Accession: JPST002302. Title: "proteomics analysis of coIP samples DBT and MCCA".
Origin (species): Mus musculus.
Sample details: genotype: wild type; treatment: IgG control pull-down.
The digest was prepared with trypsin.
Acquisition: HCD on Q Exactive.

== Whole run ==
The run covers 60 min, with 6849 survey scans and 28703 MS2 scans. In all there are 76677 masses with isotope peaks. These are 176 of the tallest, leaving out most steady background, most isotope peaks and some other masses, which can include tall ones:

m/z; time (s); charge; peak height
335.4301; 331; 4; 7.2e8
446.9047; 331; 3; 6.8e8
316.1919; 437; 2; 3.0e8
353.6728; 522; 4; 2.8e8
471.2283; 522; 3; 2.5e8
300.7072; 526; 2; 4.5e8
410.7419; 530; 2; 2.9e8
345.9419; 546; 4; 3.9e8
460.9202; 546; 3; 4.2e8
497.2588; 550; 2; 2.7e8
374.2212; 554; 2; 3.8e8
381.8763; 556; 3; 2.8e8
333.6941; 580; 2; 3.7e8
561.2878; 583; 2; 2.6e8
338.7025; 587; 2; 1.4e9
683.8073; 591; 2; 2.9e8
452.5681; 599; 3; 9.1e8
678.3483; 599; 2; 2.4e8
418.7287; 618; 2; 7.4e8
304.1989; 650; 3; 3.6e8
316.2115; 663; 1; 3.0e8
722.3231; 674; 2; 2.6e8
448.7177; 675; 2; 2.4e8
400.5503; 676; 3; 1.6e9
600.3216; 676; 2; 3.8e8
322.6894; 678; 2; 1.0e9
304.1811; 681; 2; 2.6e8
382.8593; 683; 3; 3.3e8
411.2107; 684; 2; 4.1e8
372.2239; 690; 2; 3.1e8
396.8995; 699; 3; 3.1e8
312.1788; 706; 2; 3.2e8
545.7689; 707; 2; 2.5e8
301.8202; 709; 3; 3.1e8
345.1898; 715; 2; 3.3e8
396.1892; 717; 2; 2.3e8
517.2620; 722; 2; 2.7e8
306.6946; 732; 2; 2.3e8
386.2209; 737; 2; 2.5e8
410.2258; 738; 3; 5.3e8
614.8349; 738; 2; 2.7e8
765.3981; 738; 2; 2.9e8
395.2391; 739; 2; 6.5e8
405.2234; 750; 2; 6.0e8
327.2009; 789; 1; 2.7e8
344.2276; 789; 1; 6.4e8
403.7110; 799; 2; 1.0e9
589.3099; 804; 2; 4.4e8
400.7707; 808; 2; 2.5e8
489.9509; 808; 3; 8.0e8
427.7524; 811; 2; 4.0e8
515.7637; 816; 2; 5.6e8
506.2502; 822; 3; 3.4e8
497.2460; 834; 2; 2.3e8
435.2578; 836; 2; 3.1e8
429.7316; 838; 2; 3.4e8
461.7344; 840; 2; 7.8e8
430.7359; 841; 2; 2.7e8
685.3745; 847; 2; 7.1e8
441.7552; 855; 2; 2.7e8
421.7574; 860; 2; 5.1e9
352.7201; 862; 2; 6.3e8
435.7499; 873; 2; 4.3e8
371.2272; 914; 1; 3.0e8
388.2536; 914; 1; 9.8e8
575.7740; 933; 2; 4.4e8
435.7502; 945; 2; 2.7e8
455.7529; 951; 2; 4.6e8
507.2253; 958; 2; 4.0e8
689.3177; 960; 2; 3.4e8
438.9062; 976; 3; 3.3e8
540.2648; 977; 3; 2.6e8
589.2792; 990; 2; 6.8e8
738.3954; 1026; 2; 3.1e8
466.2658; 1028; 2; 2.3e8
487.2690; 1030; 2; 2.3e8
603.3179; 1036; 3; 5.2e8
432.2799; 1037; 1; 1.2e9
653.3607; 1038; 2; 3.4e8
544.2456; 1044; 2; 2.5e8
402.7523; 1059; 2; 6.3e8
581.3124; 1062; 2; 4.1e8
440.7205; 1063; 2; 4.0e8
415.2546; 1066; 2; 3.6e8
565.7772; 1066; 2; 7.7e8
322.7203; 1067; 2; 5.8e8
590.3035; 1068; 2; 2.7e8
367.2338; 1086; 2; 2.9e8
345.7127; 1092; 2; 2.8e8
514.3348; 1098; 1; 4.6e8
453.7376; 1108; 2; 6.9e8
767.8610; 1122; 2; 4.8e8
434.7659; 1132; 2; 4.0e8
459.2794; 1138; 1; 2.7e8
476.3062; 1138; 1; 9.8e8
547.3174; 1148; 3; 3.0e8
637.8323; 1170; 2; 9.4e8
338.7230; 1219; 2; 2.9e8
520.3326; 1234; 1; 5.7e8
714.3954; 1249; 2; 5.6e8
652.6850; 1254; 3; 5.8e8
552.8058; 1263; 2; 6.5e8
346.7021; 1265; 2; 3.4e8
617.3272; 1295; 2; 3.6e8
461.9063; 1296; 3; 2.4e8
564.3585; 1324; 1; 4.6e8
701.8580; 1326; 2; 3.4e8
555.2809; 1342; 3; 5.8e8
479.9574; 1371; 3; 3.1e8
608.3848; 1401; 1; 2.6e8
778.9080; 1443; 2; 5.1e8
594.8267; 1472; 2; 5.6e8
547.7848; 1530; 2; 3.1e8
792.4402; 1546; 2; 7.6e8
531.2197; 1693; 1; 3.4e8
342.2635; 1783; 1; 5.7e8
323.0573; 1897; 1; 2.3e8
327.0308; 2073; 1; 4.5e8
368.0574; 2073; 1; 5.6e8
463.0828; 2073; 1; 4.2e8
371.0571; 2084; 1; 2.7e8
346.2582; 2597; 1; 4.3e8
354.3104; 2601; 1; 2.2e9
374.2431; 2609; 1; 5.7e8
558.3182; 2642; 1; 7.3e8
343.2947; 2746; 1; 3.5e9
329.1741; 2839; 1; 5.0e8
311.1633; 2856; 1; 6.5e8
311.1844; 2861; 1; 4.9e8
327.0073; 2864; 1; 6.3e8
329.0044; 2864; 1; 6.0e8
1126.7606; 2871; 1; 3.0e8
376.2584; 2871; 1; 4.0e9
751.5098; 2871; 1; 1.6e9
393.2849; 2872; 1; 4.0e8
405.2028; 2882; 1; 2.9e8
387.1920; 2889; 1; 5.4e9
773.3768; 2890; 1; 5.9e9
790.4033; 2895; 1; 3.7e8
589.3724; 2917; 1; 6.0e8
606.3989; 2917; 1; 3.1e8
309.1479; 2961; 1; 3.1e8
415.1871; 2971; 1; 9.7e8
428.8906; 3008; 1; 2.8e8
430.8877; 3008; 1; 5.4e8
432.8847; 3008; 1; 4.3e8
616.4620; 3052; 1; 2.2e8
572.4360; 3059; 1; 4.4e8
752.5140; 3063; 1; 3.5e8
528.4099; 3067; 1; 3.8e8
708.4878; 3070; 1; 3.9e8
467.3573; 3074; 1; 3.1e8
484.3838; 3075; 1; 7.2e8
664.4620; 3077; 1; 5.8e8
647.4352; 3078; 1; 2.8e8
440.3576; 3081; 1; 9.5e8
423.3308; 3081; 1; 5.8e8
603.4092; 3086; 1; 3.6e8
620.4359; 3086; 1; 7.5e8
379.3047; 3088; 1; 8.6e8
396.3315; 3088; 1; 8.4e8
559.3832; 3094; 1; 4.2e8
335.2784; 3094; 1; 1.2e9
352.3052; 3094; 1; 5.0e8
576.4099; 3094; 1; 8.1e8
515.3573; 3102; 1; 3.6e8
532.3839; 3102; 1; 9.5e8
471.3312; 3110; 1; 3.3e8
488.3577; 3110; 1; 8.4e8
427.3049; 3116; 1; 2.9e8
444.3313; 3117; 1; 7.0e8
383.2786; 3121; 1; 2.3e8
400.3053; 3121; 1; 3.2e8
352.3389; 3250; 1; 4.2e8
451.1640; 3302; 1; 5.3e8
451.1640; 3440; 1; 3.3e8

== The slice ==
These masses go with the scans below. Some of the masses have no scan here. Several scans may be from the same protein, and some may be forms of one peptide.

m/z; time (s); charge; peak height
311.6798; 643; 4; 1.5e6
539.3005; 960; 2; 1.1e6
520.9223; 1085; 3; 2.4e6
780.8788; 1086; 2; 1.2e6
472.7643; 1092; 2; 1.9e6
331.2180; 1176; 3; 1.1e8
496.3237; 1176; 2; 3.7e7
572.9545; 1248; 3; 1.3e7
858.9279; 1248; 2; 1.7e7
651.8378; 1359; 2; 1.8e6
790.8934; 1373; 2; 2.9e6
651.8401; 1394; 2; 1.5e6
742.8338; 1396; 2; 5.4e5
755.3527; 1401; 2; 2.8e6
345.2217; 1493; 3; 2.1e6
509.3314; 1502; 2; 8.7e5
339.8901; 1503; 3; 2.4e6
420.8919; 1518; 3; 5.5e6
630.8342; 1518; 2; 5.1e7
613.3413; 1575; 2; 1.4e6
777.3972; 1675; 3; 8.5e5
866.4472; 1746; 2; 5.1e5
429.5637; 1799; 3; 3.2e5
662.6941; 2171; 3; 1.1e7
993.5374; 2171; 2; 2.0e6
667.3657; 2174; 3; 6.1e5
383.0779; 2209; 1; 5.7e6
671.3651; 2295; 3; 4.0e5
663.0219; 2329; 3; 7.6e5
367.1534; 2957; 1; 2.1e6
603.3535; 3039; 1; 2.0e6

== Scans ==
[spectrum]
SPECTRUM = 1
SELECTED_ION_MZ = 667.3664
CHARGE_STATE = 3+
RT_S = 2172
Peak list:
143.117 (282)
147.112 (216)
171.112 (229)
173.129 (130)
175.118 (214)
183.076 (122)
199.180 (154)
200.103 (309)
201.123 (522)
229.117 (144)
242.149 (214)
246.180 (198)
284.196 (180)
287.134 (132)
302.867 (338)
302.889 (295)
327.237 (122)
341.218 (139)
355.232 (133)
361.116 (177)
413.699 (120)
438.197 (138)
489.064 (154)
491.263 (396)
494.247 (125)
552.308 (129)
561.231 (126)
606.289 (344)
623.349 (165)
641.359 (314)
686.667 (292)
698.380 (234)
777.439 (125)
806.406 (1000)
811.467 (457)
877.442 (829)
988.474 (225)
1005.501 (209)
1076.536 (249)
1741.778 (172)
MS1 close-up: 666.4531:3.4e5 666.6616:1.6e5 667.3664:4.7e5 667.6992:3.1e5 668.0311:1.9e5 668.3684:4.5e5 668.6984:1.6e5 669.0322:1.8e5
Fragment matches: 806.406 y7, 877.442 y8, 201.123 int. SL, 811.467 b9, 491.263 y4, 606.289 y5, 641.359 b7, 200.103 int. QA, 143.117 a2, 1076.536 y10, 171.112 b2, 988.474 y9-NH3, 147.112 y1, 242.149 int. GIA, 1005.501 y9, 246.180 y2, 284.196 b3, 361.116 int. DC(+71.04)A, 623.349 b7-H2O, 229.117 int. LD, 355.232 b4, 287.134 int. ASQ, 173.129 int. SL-CO, 552.308 b6-H2O, 494.247 y9-H2O^2+, 327.237 a4
Plausible peptides:
* IGIASQALGIAQASLDC(+71.04)AVK (fair)
Source protein: Short-chain specific acyl-CoA dehydrogenase, mitochondrial (Acads, Q07417), if the peptide is right

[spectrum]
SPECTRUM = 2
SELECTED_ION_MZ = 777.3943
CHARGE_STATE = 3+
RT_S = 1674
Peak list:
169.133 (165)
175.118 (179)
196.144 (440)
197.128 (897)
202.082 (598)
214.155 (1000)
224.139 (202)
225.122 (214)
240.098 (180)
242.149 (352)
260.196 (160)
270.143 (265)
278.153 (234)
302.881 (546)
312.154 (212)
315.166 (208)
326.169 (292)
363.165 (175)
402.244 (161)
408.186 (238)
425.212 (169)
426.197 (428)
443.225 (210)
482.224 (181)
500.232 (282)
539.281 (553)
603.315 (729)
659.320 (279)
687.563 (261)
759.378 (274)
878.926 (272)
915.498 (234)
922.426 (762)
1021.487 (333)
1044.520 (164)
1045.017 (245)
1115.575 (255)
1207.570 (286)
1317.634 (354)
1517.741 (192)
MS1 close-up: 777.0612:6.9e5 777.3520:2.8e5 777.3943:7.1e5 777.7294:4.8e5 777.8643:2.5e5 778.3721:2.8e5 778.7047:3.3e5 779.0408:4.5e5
Fragment matches: 214.155 a2, 202.082 int. SN, 539.281 b5-NH3, 426.197 b4-NH3, 1317.634 y12, 242.149 b2, 659.320 y12^2+, 759.378 y14^2+, 878.926 y16-NH3^2+, 1115.575 y10, 1045.017 y19^2+ 13C, 915.498 y8, 225.122 b2-NH3, 312.154 b3-NH3, 443.225 b4, 315.166 int. ISN, 224.139 b2-H2O, 1517.741 y14, 425.212 b4-H2O, 1044.520 y19^2+, 260.196 y2
Plausible peptides:
* QISNLQQSISDAEQRGENALK isolated at M+1 (good)
Source protein: Keratin, type II cytoskeletal 1 (KRT1, P04264, Homo sapiens) (or a close relative), a common contaminant

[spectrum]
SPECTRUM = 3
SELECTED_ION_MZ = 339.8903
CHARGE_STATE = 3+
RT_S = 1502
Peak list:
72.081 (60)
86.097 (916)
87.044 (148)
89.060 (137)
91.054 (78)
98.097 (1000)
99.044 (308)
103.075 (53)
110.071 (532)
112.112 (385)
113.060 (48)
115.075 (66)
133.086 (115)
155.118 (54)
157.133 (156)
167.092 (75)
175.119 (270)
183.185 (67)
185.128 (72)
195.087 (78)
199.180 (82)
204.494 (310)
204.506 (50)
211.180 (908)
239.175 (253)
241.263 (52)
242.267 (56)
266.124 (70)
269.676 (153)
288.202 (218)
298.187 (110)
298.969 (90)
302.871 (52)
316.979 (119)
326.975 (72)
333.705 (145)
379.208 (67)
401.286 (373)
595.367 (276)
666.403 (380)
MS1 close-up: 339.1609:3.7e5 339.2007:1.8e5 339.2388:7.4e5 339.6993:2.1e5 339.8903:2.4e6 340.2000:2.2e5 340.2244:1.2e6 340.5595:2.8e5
Fragment matches: 86.097 L/I immonium, 211.180 a2, 110.071 H immonium, 112.112 a1, 666.403 y6, 401.286 y3, 595.367 y5, 175.119 y1, 239.175 b2, 288.202 y2, 157.133 int. IA-CO, 269.676 y4^2+, 333.705 y6^2+, 298.187 y5^2+, 195.087 int. GH, 167.092 int. GH-CO, 185.128 int. IA, 266.124 int. AGH, 379.208 int. IAGH, 72.081 V immonium
Plausible peptides:
* (+26.02)-LVIAGHLLR (good)
Source protein: Short-chain specific acyl-CoA dehydrogenase, mitochondrial (Acads, Q07417)

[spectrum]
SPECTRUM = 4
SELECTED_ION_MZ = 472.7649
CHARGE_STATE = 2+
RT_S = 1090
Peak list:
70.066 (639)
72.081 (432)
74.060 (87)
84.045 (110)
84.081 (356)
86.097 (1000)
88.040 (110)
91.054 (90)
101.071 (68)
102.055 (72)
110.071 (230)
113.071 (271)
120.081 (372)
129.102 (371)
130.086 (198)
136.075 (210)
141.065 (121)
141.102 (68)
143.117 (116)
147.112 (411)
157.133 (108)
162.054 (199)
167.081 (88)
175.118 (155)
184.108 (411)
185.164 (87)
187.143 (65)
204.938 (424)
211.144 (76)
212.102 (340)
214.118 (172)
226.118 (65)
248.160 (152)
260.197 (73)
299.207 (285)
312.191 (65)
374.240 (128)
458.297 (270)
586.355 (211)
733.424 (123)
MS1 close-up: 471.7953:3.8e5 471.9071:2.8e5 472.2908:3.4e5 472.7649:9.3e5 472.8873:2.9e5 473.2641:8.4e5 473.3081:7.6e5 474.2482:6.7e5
Fragment matches: 86.097 L/I immonium, 70.066 P immonium, 184.108 a2, 147.112 y1, 120.081 F immonium, 129.102 y1-H2O, 84.081 K-NH3 immonium, 212.102 b2, 113.071 a1, 458.297 y4, 586.355 y6, 130.086 y1-NH3, 248.160 y2, 733.424 y7, 141.065 b1, 74.060 T immonium, 211.144 int. PL, 226.118 int. GAP, 312.191 int. PLT
Plausible peptides:
* (+26.02)-NAFGAPLTK (good)
Source protein: Short-chain specific acyl-CoA dehydrogenase, mitochondrial (Acads, Q07417)

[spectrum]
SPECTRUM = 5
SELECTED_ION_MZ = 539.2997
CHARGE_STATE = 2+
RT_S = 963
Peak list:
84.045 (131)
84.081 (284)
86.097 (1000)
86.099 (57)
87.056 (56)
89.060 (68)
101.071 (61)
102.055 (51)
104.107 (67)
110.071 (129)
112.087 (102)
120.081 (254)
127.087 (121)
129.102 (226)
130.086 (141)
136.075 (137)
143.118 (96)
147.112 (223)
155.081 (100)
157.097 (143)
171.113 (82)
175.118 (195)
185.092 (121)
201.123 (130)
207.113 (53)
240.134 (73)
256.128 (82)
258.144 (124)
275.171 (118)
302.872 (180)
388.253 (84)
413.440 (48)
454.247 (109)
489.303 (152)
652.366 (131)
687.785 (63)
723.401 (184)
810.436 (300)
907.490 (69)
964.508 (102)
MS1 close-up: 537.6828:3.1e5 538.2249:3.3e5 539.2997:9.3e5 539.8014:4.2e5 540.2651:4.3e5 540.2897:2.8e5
Fragment matches: 86.097 L/I immonium, 810.436 y7, 84.081 K-NH3 immonium, 129.102 y1-H2O, 147.112 y1, 723.401 y6, 489.303 y4, 157.097 int. PS-CO, 130.086 y1-NH3, 136.075 Y immonium, 84.045 Q-NH3 immonium, 652.366 y5, 258.144 y2-NH3, 127.087 int. GP-CO, 185.092 int. PS, 275.171 y2, 454.247 y8^2+, 964.508 y9, 155.081 int. GP, 143.118 a2, 388.253 y3, 256.128 int. PSA, 171.113 b2, 907.490 y8, 101.071 Q immonium
Plausible peptides:
* LGPSAYTLQK (firm)
Source protein: Mitochondrial tRNA-specific 2-thiouridylase 1 (Trmu, Q9DAT5)

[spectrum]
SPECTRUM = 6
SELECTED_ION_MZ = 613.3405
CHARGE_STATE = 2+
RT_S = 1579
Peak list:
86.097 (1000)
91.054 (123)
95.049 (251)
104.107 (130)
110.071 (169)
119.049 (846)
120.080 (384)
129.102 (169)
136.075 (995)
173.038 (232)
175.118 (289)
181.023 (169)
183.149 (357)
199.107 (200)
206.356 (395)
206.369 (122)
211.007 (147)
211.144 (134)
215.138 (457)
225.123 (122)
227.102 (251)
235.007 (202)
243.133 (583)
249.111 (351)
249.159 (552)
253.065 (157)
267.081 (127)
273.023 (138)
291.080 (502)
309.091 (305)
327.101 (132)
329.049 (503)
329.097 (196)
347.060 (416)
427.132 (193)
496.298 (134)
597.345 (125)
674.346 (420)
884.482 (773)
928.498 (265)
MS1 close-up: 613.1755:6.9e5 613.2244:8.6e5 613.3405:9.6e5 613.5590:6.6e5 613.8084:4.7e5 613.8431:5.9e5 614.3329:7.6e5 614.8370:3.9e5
Fragment matches: 86.097 L/I immonium, 884.482 y8, 243.133 b2, 215.138 a2, 674.346 y6, 175.118 y1, 225.123 b2-H2O
Plausible peptides:
* ELVPIAAQ(+0.98)LDR (tentative)
Source protein: Short-chain specific acyl-CoA dehydrogenase, mitochondrial (Acads, Q07417), if the peptide is right

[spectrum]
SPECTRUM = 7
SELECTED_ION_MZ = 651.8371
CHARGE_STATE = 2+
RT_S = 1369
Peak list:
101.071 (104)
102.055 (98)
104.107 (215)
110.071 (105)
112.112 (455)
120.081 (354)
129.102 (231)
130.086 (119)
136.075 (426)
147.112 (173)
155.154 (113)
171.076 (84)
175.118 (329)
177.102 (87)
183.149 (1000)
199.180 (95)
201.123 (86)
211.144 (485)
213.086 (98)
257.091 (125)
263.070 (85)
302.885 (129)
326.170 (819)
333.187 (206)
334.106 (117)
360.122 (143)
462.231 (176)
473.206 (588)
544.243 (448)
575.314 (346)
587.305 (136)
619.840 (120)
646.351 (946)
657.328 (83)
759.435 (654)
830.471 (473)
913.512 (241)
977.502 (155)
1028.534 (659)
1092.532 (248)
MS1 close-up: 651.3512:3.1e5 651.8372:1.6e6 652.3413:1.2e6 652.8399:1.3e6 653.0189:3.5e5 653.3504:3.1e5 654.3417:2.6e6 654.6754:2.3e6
Fragment matches: 183.149 a2, 646.351 y6, 326.170 b3, 1028.534 y10-CH4SO, 759.435 y7, 473.206 b4, 211.144 b2, 830.471 y8, 112.112 a1, 544.243 b5, 575.314 y5, 175.118 y1, 1092.532 y10, 913.512 y9-CH4SO, 333.187 y3, 462.231 y4, 977.502 y9, 619.840 p-CH4SO^2+, 334.106 int. ADM(+15.99), 102.055 E immonium, 263.070 int. DM(+15.99), 657.328 b6
Plausible peptides:
* (+26.02)-LADM(+15.99)ALALESAR (good)
Source protein: Short-chain specific acyl-CoA dehydrogenase, mitochondrial (Acads, Q07417)

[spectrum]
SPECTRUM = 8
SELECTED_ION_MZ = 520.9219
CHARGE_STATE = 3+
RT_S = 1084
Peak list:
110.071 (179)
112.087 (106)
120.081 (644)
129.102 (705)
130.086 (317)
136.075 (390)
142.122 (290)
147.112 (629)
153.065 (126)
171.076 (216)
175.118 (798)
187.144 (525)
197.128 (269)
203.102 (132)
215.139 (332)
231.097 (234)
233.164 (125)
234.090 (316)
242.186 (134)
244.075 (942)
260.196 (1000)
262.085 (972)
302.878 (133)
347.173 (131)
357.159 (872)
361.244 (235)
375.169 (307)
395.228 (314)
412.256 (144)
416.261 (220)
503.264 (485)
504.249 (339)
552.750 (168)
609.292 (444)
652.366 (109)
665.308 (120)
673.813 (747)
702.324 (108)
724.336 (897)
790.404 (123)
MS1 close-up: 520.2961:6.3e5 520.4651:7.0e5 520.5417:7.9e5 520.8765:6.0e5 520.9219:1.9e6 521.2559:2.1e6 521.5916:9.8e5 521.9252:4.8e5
Fragment matches: 724.336 y12^2+, 175.118 y1, 673.813 y11^2+, 187.144 a2, 609.292 y10^2+, 136.075 Y immonium, 215.139 b2, 197.128 b2-H2O, 416.261 y3, 552.750 y9^2+, 790.404 y7, 112.087 R-NH3 immonium
Plausible peptides:
* ITEIYEGTSEIQR plus a sodium ion in place of a proton (+21.982 Da), site not determined (good)
Source protein: Short-chain specific acyl-CoA dehydrogenase, mitochondrial (Acads, Q07417)

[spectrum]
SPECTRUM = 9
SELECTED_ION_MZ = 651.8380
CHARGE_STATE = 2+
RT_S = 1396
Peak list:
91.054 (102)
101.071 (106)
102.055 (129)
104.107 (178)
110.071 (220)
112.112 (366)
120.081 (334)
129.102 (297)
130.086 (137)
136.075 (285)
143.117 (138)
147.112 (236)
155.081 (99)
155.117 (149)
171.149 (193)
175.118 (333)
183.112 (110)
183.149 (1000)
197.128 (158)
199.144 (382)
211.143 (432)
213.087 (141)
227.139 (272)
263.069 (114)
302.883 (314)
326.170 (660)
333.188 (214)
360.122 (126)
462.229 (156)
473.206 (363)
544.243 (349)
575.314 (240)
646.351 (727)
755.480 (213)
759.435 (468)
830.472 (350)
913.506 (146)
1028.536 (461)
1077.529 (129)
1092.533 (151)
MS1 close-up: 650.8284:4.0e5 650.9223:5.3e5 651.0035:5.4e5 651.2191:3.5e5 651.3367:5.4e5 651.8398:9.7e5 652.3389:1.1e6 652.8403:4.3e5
The same precursor as scan 7 and at about the same time. Shared peaks include scan 7's y1, y3, y4, y5, y6, y7, y8 and y10.
Fragment matches: 183.149 a2, 646.351 y6, 326.170 b3, 759.435 y7, 1028.536 y10-CH4SO, 211.143 b2, 112.112 a1, 473.206 b4, 830.472 y8, 544.243 b5, 175.118 y1, 575.314 y5, 333.188 y3, 462.229 y4, 1092.533 y10, 913.506 y9-CH4SO, 102.055 E immonium, 263.069 int. DM(+15.99)
Plausible peptides:
* (+26.02)-LADM(+15.99)ALALESAR (good)
Source protein: Short-chain specific acyl-CoA dehydrogenase, mitochondrial (Acads, Q07417)

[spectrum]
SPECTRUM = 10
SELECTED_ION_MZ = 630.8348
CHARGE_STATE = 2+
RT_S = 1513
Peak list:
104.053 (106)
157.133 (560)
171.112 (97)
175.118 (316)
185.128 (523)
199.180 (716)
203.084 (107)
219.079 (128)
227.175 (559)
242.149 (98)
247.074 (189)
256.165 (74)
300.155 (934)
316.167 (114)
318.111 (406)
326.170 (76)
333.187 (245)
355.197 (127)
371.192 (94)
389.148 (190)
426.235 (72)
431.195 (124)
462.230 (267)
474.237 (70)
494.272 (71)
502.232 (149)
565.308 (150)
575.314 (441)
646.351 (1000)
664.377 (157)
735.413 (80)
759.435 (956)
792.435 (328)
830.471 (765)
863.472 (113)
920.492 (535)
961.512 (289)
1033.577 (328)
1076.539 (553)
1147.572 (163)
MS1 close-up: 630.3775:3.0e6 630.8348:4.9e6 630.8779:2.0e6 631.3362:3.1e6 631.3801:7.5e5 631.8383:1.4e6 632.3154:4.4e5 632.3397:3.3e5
Against scan 7, the neutral mass is about 42.00 Da lighter. Recurring here: scan 7's y1, y3, y4, y5, y6, y7 and y8. Shifted by that mass: that scan's b4 to 431.195, b5 to 502.232.
Fragment matches: 646.351 y6, 759.435 y7, 300.155 b3, 830.471 y8, 157.133 a2, 1076.539 y10, 185.128 b2, 575.314 y5, 318.111 int. ADM, 175.118 y1, 961.512 y9, 462.230 y4, 333.187 y3, 389.148 int. ADMA, 247.074 int. DM, 1147.572 y11, 502.232 b5, 219.079 int. DM-CO, 431.195 b4, 316.167 int. MAL, 203.084 int. MA, 104.053 M immonium, 256.165 int. ALA, 474.237 a5
Plausible peptides:
* LADMALALESAR (firm)
Source protein: Short-chain specific acyl-CoA dehydrogenase, mitochondrial (Acads, Q07417)
Probably mixed in: LLLGAGAVAYGVR/2 at m/z 630.38, with 227.175 b2, 494.272 y4, 565.308 y5, 664.377 y6, 735.413 y7, 792.435 y8, 863.472 y9, 920.492 y10, 1033.577 y11

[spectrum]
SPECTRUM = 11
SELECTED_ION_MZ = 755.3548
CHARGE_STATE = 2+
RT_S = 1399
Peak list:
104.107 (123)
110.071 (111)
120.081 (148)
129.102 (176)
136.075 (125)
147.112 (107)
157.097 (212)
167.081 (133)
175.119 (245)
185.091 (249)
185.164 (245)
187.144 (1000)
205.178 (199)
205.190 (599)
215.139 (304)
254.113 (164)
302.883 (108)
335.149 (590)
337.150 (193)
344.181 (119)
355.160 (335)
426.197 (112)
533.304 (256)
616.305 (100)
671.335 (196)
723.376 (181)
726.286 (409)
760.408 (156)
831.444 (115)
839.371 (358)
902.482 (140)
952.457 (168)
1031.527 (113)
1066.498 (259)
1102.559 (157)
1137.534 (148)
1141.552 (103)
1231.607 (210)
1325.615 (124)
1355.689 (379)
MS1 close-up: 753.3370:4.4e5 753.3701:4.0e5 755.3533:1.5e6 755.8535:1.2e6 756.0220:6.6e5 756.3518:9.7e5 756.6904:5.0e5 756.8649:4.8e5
Fragment matches: 335.149 y2, 726.286 y5, 839.371 y6, 355.160 b4-H2O, 1066.498 y8, 185.091 b2, 175.119 y1, 157.097 a2, 671.335 b7, 952.457 y7, 254.113 b3-H2O, 1137.534 y9, 120.081 F immonium, 167.081 b2-H2O, 1325.615 y11, 426.197 b5-H2O
Plausible peptides:
* (+26.02)-ASSTANLIFEDC(+57.02)R (fair)
Source protein: Short-chain specific acyl-CoA dehydrogenase, mitochondrial (Acads, Q07417), if the peptide is right

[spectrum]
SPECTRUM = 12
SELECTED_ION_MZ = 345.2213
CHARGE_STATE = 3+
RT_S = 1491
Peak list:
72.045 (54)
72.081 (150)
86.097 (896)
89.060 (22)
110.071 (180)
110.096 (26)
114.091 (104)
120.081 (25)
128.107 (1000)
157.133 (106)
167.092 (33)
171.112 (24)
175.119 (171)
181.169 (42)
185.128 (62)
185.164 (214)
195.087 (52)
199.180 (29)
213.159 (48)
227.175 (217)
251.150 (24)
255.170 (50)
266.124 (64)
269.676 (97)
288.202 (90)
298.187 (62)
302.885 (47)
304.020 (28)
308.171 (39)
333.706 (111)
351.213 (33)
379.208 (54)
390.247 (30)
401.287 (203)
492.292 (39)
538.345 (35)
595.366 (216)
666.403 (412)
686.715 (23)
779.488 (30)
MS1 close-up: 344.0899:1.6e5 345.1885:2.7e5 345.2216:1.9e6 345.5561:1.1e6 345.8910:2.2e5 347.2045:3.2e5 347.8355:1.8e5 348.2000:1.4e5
Against scan 3, this peptide measures about 15.99 Da heavier. The peaks in common include that scan's y1, y2, y3, y4^2+, y5, y5^2+, y6 and y6^2+. Shifted by that mass: that scan's b2 to 255.170.
Fragment matches: 128.107 a1, 86.097 L/I immonium, 666.403 y6, 227.175 a2, 595.366 y5, 185.164 int. VI-CO, 401.287 y3, 110.071 H immonium, 175.119 y1, 72.081 V immonium, 333.706 y6^2+, 157.133 int. IA-CO, 269.676 y4^2+, 288.202 y2, 266.124 int. AGH, 298.187 y5^2+, 185.128 int. IA, 379.208 int. IAGH, 195.087 int. GH, 255.170 b2, 213.159 int. VI, 308.171 int. GHL, 538.345 y4, 167.092 int. GH-CO, 390.247 y7^2+, 779.488 y7, 251.150 int. HL
Plausible peptides:
* (+42.01)-LVIAGHLLR (fair)
Source protein: Short-chain specific acyl-CoA dehydrogenase, mitochondrial (Acads, Q07417), if the peptide is right

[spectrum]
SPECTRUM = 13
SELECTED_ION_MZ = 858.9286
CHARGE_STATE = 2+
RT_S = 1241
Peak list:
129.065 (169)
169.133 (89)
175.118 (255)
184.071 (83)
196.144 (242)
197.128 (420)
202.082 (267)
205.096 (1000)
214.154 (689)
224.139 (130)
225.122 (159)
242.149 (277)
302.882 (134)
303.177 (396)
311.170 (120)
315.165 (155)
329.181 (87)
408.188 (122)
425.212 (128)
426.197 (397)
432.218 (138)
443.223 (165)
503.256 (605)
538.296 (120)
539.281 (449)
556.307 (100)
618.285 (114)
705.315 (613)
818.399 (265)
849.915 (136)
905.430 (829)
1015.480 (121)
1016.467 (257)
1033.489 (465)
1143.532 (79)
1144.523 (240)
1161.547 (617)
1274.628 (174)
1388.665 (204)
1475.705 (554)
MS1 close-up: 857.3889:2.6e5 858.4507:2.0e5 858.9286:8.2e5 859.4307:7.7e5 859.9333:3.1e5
Fragment matches: 905.430 y8, 214.154 a2, 1161.547 y10, 705.315 y6, 503.256 y4, 1475.705 y13, 1033.489 y9, 539.281 b5-NH3, 426.197 b4-NH3, 303.177 y2, 242.149 b2, 202.082 int. SN, 818.399 y7, 1016.467 y9-NH3, 175.118 y1, 1144.523 y10-NH3, 1388.665 y12, 1274.628 y11, 443.223 b4, 225.122 b2-NH3, 315.165 int. ISN, 432.218 y3, 849.915 p-H2O^2+, 224.139 b2-H2O, 425.212 b4-H2O, 1015.480 y9-H2O, 538.296 b5-H2O, 311.170 b3-H2O, 618.285 y5, 556.307 b5, 329.181 b3, 184.071 int. SN-H2O, 1143.532 y10-H2O
Plausible peptides:
* QISNLQQSISDAEQR (firm)
Source protein: Keratin, type II cytoskeletal 1 (KRT1, P04264, Homo sapiens) (or a close relative), a common contaminant

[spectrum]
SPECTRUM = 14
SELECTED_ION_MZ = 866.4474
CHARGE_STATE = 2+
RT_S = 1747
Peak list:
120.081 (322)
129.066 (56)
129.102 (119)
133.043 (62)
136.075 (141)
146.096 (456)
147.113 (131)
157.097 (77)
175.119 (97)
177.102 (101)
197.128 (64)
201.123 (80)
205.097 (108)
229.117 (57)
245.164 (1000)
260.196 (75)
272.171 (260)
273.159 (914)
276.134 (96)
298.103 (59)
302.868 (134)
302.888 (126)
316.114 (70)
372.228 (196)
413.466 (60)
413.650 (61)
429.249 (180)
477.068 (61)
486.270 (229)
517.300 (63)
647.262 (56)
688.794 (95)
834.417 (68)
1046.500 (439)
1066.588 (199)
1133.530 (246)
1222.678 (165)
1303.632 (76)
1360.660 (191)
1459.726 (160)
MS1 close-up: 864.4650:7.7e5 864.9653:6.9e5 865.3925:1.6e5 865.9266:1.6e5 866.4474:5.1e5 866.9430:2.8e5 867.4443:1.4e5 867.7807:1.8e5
Fragment matches: 245.164 a2, 273.159 b2, 1046.500 y9, 120.081 F immonium, 1133.530 y10, 486.270 b5, 372.228 b3, 1360.660 y13, 429.249 b4, 1459.726 y14, 147.113 y1, 129.102 y1-H2O, 201.123 int. LS, 157.097 int. VG, 1303.632 y12, 260.196 y2, 834.417 y7, 517.300 y4
Plausible peptides:
* (+26.02)-VFVGGLSPDTSEEQIK (good)
Source protein: Heterogeneous nuclear ribonucleoprotein D-like (Hnrnpdl, Q9Z130)

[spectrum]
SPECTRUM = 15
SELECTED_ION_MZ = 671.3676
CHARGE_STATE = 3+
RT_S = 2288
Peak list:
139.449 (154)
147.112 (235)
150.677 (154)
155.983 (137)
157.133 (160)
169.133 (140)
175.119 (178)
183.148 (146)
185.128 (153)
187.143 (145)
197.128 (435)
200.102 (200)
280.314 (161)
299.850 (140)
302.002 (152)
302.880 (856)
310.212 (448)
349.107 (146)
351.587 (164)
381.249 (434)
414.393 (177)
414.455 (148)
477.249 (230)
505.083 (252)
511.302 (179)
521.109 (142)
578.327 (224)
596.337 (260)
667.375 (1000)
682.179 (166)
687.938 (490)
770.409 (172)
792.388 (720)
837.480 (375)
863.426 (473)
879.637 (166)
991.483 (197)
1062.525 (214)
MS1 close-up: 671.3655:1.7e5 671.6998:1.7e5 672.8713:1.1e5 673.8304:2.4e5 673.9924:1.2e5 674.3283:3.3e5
Fragment matches: 667.375 b7, 792.388 y7, 863.426 y8, 310.212 b3, 197.128 b2, 381.249 b4, 837.480 b9, 596.337 b6, 147.112 y1, 477.249 y4, 578.327 b6-H2O, 1062.525 y10, 200.102 int. QA, 991.483 y9, 157.133 int. IA-CO, 185.128 int. IA, 169.133 a2
Plausible peptides:
* (+26.02)-IGIASQALGIAQASLDC(+57.02)AVK (good)
Source protein: Short-chain specific acyl-CoA dehydrogenase, mitochondrial (Acads, Q07417)

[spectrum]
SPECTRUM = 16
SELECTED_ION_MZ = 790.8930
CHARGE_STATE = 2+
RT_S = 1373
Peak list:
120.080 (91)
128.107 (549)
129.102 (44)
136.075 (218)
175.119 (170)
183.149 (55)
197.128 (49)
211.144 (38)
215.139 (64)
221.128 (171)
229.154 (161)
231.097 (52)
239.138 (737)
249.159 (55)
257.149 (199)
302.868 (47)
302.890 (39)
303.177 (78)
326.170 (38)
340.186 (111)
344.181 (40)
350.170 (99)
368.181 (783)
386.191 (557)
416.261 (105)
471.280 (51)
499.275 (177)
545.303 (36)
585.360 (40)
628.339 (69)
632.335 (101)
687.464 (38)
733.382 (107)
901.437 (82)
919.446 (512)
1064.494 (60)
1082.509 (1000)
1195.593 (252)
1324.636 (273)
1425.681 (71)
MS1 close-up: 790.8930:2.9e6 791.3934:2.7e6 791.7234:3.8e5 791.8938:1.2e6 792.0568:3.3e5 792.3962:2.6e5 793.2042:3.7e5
Fragment matches: 1082.509 y9, 368.181 b3-H2O, 239.138 b2-H2O, 386.191 b3, 128.107 a1, 919.446 y8, 1324.636 y11, 1195.593 y10, 136.075 Y immonium, 257.149 b2, 499.275 b4, 175.119 y1, 229.154 a2, 733.382 y6, 416.261 y3, 632.335 y5, 901.437 y8-H2O, 303.177 y2, 1425.681 y12, 1064.494 y9-H2O, 231.097 int. TE, 471.280 a4, 344.181 int. TEI, 326.170 int. TEI-H2O, 545.303 y4
Plausible peptides:
* (+42.01)-ITEIYEGTSEIQR (good)
Source protein: Short-chain specific acyl-CoA dehydrogenase, mitochondrial (Acads, Q07417)

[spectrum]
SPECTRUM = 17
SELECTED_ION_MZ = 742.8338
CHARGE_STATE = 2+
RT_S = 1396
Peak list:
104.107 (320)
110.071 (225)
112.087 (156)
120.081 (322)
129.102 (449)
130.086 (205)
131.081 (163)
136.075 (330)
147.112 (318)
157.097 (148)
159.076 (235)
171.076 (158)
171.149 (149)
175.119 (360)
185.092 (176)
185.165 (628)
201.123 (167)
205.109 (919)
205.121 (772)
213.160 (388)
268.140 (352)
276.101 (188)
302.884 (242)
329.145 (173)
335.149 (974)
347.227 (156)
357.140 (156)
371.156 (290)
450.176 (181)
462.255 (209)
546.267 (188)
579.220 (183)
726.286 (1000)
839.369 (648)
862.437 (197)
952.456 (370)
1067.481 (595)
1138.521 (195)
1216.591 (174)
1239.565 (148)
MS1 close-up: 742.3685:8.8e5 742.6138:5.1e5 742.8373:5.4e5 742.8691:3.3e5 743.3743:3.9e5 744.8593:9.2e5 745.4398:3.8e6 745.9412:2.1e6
Fragment matches: 726.286 y5, 335.149 y2, 839.369 y6, 1067.481 y8, 952.456 y7, 175.119 y1, 120.081 F immonium, 159.076 b2, 1138.521 y9, 579.220 y4, 450.176 y3, 329.145 b4-H2O, 131.081 a2, 112.087 R-NH3 immonium, 1239.565 y10
Plausible peptides:
* ASSTAN(+0.98)LIFEDC(+57.02)R (firm)
Source protein: Short-chain specific acyl-CoA dehydrogenase, mitochondrial (Acads, Q07417)

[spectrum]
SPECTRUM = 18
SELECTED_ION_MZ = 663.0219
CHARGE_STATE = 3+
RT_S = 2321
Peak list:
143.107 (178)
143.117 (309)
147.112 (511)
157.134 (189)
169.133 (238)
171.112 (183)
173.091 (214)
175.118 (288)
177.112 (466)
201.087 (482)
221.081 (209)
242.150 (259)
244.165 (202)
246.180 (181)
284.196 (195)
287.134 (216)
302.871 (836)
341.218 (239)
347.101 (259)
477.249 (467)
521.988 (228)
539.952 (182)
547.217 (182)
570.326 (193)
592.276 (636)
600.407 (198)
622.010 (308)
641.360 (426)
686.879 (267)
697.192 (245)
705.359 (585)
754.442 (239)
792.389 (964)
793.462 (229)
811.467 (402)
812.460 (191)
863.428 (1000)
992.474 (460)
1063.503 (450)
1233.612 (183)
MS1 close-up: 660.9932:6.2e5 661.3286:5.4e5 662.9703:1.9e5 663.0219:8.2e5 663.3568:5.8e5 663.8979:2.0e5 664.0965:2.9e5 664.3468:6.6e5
Compared with scan 15, this peptide measures about 25.04 Da lighter. Shared peaks include that scan's y1, y4, y7 and y8.
Fragment matches: 863.428 y8, 792.389 y7, 592.276 y5, 705.359 y6, 147.112 y1, 201.087 int. AQ(+0.98), 477.249 y4, 992.474 y9, 1063.503 y10, 641.360 b7, 811.467 b9, 143.117 a2, 242.150 int. GIA, 347.101 int. DC(+57.02)A, 754.442 b8, 793.462 b9-H2O, 287.134 int. ASQ, 173.091 int. AQ(+0.98)-CO, 284.196 b3, 570.326 b6, 171.112 b2, 1233.612 y12, 246.180 y2
Plausible peptides:
* IGIASQALGIAQ(+0.98)ASLDC(+57.02)AVK (firm)
Source protein: Short-chain specific acyl-CoA dehydrogenase, mitochondrial (Acads, Q07417)

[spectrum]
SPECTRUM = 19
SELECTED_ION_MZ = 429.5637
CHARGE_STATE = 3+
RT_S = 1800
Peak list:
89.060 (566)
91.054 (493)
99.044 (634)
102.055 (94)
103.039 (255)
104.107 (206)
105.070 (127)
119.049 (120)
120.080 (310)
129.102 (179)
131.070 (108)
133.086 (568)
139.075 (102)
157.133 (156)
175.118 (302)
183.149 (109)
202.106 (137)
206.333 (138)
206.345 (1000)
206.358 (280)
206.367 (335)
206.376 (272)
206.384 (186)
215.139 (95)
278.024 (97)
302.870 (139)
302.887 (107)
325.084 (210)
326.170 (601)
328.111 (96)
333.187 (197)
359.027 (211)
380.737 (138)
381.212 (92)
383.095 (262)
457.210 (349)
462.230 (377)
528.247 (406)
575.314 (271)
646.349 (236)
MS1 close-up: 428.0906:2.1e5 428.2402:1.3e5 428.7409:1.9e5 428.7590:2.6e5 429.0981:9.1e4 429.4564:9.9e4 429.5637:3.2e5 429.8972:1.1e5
Against scan 7, the neutral mass is about 15.99 Da lighter. Shared peaks include that scan's b3, y1, y3, y4, y5 and y6. Shifted by that mass: scan 7's b4 to 457.210, b5 to 528.247.
Fragment matches: 326.170 b3, 528.247 b5, 462.230 y4, 457.210 b4, 175.118 y1, 575.314 y5, 646.349 y6, 333.187 y3, 183.149 a2, 102.055 E immonium
Plausible peptides:
* (+26.02)-LADMALALESAR (good)
Source protein: Short-chain specific acyl-CoA dehydrogenase, mitochondrial (Acads, Q07417)

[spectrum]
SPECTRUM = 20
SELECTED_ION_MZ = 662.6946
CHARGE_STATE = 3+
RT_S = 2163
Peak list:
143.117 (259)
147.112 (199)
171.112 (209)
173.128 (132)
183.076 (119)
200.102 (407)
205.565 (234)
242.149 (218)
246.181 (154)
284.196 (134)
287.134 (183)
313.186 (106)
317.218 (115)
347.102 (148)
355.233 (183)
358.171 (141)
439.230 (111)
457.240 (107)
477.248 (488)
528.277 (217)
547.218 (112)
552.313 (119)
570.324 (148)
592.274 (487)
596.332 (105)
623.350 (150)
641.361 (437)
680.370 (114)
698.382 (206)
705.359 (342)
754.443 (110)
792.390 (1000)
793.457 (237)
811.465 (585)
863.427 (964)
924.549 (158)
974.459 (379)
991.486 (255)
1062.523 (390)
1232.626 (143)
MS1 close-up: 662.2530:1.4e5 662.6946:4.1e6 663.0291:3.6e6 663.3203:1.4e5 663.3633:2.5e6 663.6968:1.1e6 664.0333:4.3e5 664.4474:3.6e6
Relative to scan 18, this peptide measures about 0.98 Da lighter. The peaks in common include that scan's b9, y1, y2, y4, y5, y6, y7 and y8. Shifted by that mass: that scan's y9 to 991.486, y10 to 1062.523, y12 to 1232.626.
Fragment matches: 792.390 y7, 863.427 y8, 811.465 b9, 477.248 y4, 592.274 y5, 641.361 b7, 200.102 int. QA, 1062.523 y10, 974.459 y9-NH3, 705.359 y6, 143.117 a2, 991.486 y9, 793.457 b9-H2O, 242.149 int. GIA, 171.112 b2, 147.112 y1, 355.233 b4, 287.134 int. ASQ, 924.549 b10, 246.181 y2, 623.350 b7-H2O, 570.324 b6, 347.102 int. DC(+57.02)A, 1232.626 y12, 358.171 int. ASQA, 284.196 b3, 552.313 b6-H2O, 317.218 y3, 754.443 b8, 313.186 int. QAL
Plausible peptides:
* IGIASQALGIAQASLDC(+57.02)AVK (firm)
Source protein: Short-chain specific acyl-CoA dehydrogenase, mitochondrial (Acads, Q07417)

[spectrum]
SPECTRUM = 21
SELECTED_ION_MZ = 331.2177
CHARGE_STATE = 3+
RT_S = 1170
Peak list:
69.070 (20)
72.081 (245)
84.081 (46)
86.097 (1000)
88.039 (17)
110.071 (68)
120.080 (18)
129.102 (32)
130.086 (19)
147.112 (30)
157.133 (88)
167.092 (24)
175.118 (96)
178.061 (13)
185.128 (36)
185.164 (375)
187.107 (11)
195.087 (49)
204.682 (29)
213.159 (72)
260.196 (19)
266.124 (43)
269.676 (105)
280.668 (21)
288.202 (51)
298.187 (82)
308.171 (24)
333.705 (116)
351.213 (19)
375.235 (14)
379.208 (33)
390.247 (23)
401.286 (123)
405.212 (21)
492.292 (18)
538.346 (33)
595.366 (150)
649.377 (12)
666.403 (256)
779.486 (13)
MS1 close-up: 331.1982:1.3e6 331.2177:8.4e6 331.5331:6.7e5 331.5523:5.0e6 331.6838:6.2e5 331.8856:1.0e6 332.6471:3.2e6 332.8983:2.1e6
Against scan 3, the neutral mass is about 26.02 Da lighter. Recurring here: scan 3's y1, y2, y3, y4^2+, y5, y5^2+, y6 and y6^2+. Shifted by that mass: that scan's b2 to 213.159.
Fragment matches: 86.097 L/I immonium, 185.164 a2, 666.403 y6, 72.081 V immonium, 595.366 y5, 401.286 y3, 333.705 y6^2+, 269.676 y4^2+, 175.118 y1, 157.133 int. IA-CO, 298.187 y5^2+, 213.159 b2, 110.071 H immonium, 288.202 y2, 195.087 int. GH, 266.124 int. AGH, 185.128 int. IA, 538.346 y4, 379.208 int. IAGH, 167.092 int. GH-CO, 308.171 int. GHL, 390.247 y7^2+, 779.486 y7, 649.377 y6-NH3
Plausible peptides:
* LVIAGHLLR (firm)
Source protein: Short-chain specific acyl-CoA dehydrogenase, mitochondrial (Acads, Q07417)

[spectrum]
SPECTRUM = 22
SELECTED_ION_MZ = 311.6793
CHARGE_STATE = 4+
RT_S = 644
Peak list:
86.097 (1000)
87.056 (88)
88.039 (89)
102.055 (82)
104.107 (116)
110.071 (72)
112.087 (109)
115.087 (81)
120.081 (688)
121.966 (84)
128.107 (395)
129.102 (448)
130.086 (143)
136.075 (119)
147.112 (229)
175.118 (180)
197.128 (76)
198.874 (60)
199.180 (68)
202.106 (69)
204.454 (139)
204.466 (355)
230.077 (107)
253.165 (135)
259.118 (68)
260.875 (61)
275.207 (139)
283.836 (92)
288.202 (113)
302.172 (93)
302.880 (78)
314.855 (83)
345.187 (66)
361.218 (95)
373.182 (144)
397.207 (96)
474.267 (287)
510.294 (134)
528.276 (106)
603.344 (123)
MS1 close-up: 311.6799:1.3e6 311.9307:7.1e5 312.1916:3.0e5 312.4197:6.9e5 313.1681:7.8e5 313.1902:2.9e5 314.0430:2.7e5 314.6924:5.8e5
Fragment matches: 86.097 L/I immonium, 129.102 y1-H2O, 128.107 a1, 147.112 y1, 373.182 int. RSE, 130.086 y1-NH3, 275.207 y2, 603.344 y5, 112.087 R-NH3 immonium, 528.276 b4, 302.172 y5^2+, 88.039 D immonium, 87.056 N immonium, 102.055 E immonium
Plausible peptides:
* (+42.01)-LRSEIDNVKK (speculative)
Source protein: Keratin, type II cytoskeletal 1 (KRT1, P04264, Homo sapiens) (or a close relative), a common contaminant, if the peptide is right

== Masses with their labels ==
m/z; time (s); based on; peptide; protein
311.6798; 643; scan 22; (+42.01)-LRSEIDNVKK (only a guess); KRT1 of Homo sapiens (or a close relative), a contaminant, if the peptide is right
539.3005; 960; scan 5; LGPSAYTLQK; Trmu
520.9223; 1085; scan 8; ITEIYEGTSEIQR with a sodium ion in place of a proton (+21.982 Da); the site is not settled; Acads
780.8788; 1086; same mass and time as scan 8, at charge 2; ITEIYEGTSEIQR plus a sodium ion in place of a proton (+21.982 Da), site not determined; Acads
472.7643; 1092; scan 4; (+26.02)-NAFGAPLTK; Acads
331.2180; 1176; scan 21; LVIAGHLLR; Acads
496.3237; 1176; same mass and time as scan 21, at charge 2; LVIAGHLLR; Acads
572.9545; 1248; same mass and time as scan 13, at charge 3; QISNLQQSISDAEQR; KRT1 of Homo sapiens (or a close relative), a contaminant
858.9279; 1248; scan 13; QISNLQQSISDAEQR; KRT1 of Homo sapiens (or a close relative), a contaminant
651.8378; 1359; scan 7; (+26.02)-LADM(+15.99)ALALESAR; Acads
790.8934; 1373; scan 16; (+42.01)-ITEIYEGTSEIQR; Acads
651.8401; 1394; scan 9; (+26.02)-LADM(+15.99)ALALESAR; Acads
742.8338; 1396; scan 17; ASSTAN(+0.98)LIFEDC(+57.02)R; Acads
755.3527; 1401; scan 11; (+26.02)-ASSTANLIFEDC(+57.02)R (uncertain); Acads, if the peptide is right
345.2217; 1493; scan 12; (+42.01)-LVIAGHLLR (uncertain); Acads, if the peptide is right
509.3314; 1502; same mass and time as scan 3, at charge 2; (+26.02)-LVIAGHLLR; Acads
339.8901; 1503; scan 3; (+26.02)-LVIAGHLLR; Acads
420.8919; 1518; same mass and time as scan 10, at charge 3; LADMALALESAR; Acads
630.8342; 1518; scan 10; LADMALALESAR; Acads
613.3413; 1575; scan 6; ELVPIAAQ(+0.98)LDR (uncertain); Acads, if the peptide is right
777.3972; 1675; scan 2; QISNLQQSISDAEQRGENALK isolated at M+1; KRT1 of Homo sapiens (or a close relative), a contaminant
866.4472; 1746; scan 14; (+26.02)-VFVGGLSPDTSEEQIK; Hnrnpdl
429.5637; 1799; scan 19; (+26.02)-LADMALALESAR; Acads
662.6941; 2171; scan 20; IGIASQALGIAQASLDC(+57.02)AVK; Acads
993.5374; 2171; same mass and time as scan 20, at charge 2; IGIASQALGIAQASLDC(+57.02)AVK; Acads
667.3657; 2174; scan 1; IGIASQALGIAQASLDC(+71.04)AVK (uncertain); Acads, if the peptide is right
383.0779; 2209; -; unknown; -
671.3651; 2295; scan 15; (+26.02)-IGIASQALGIAQASLDC(+57.02)AVK; Acads
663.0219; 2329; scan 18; IGIASQALGIAQ(+0.98)ASLDC(+57.02)AVK; Acads
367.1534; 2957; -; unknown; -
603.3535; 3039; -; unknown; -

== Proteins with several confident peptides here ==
- Scans 2 and 13: 2 peptides of Keratin, type II cytoskeletal 1 (KRT1, P04264, Homo sapiens), a common contaminant. These scans cover residues 418-438 of its 644 residues. Scan 22 may belong here too.
- Scans 3, 4, 7, 8, 9, 10, 15, 16, 17, 18, 19, 20 and 21: 6 peptides of Short-chain specific acyl-CoA dehydrogenase, mitochondrial (Acads, Q07417). These scans cover residues 235-247, 273-292, 298-306, 314-325 and 387-408 of its 412 residues. Scans 1, 6, 11 and 12 may belong here too.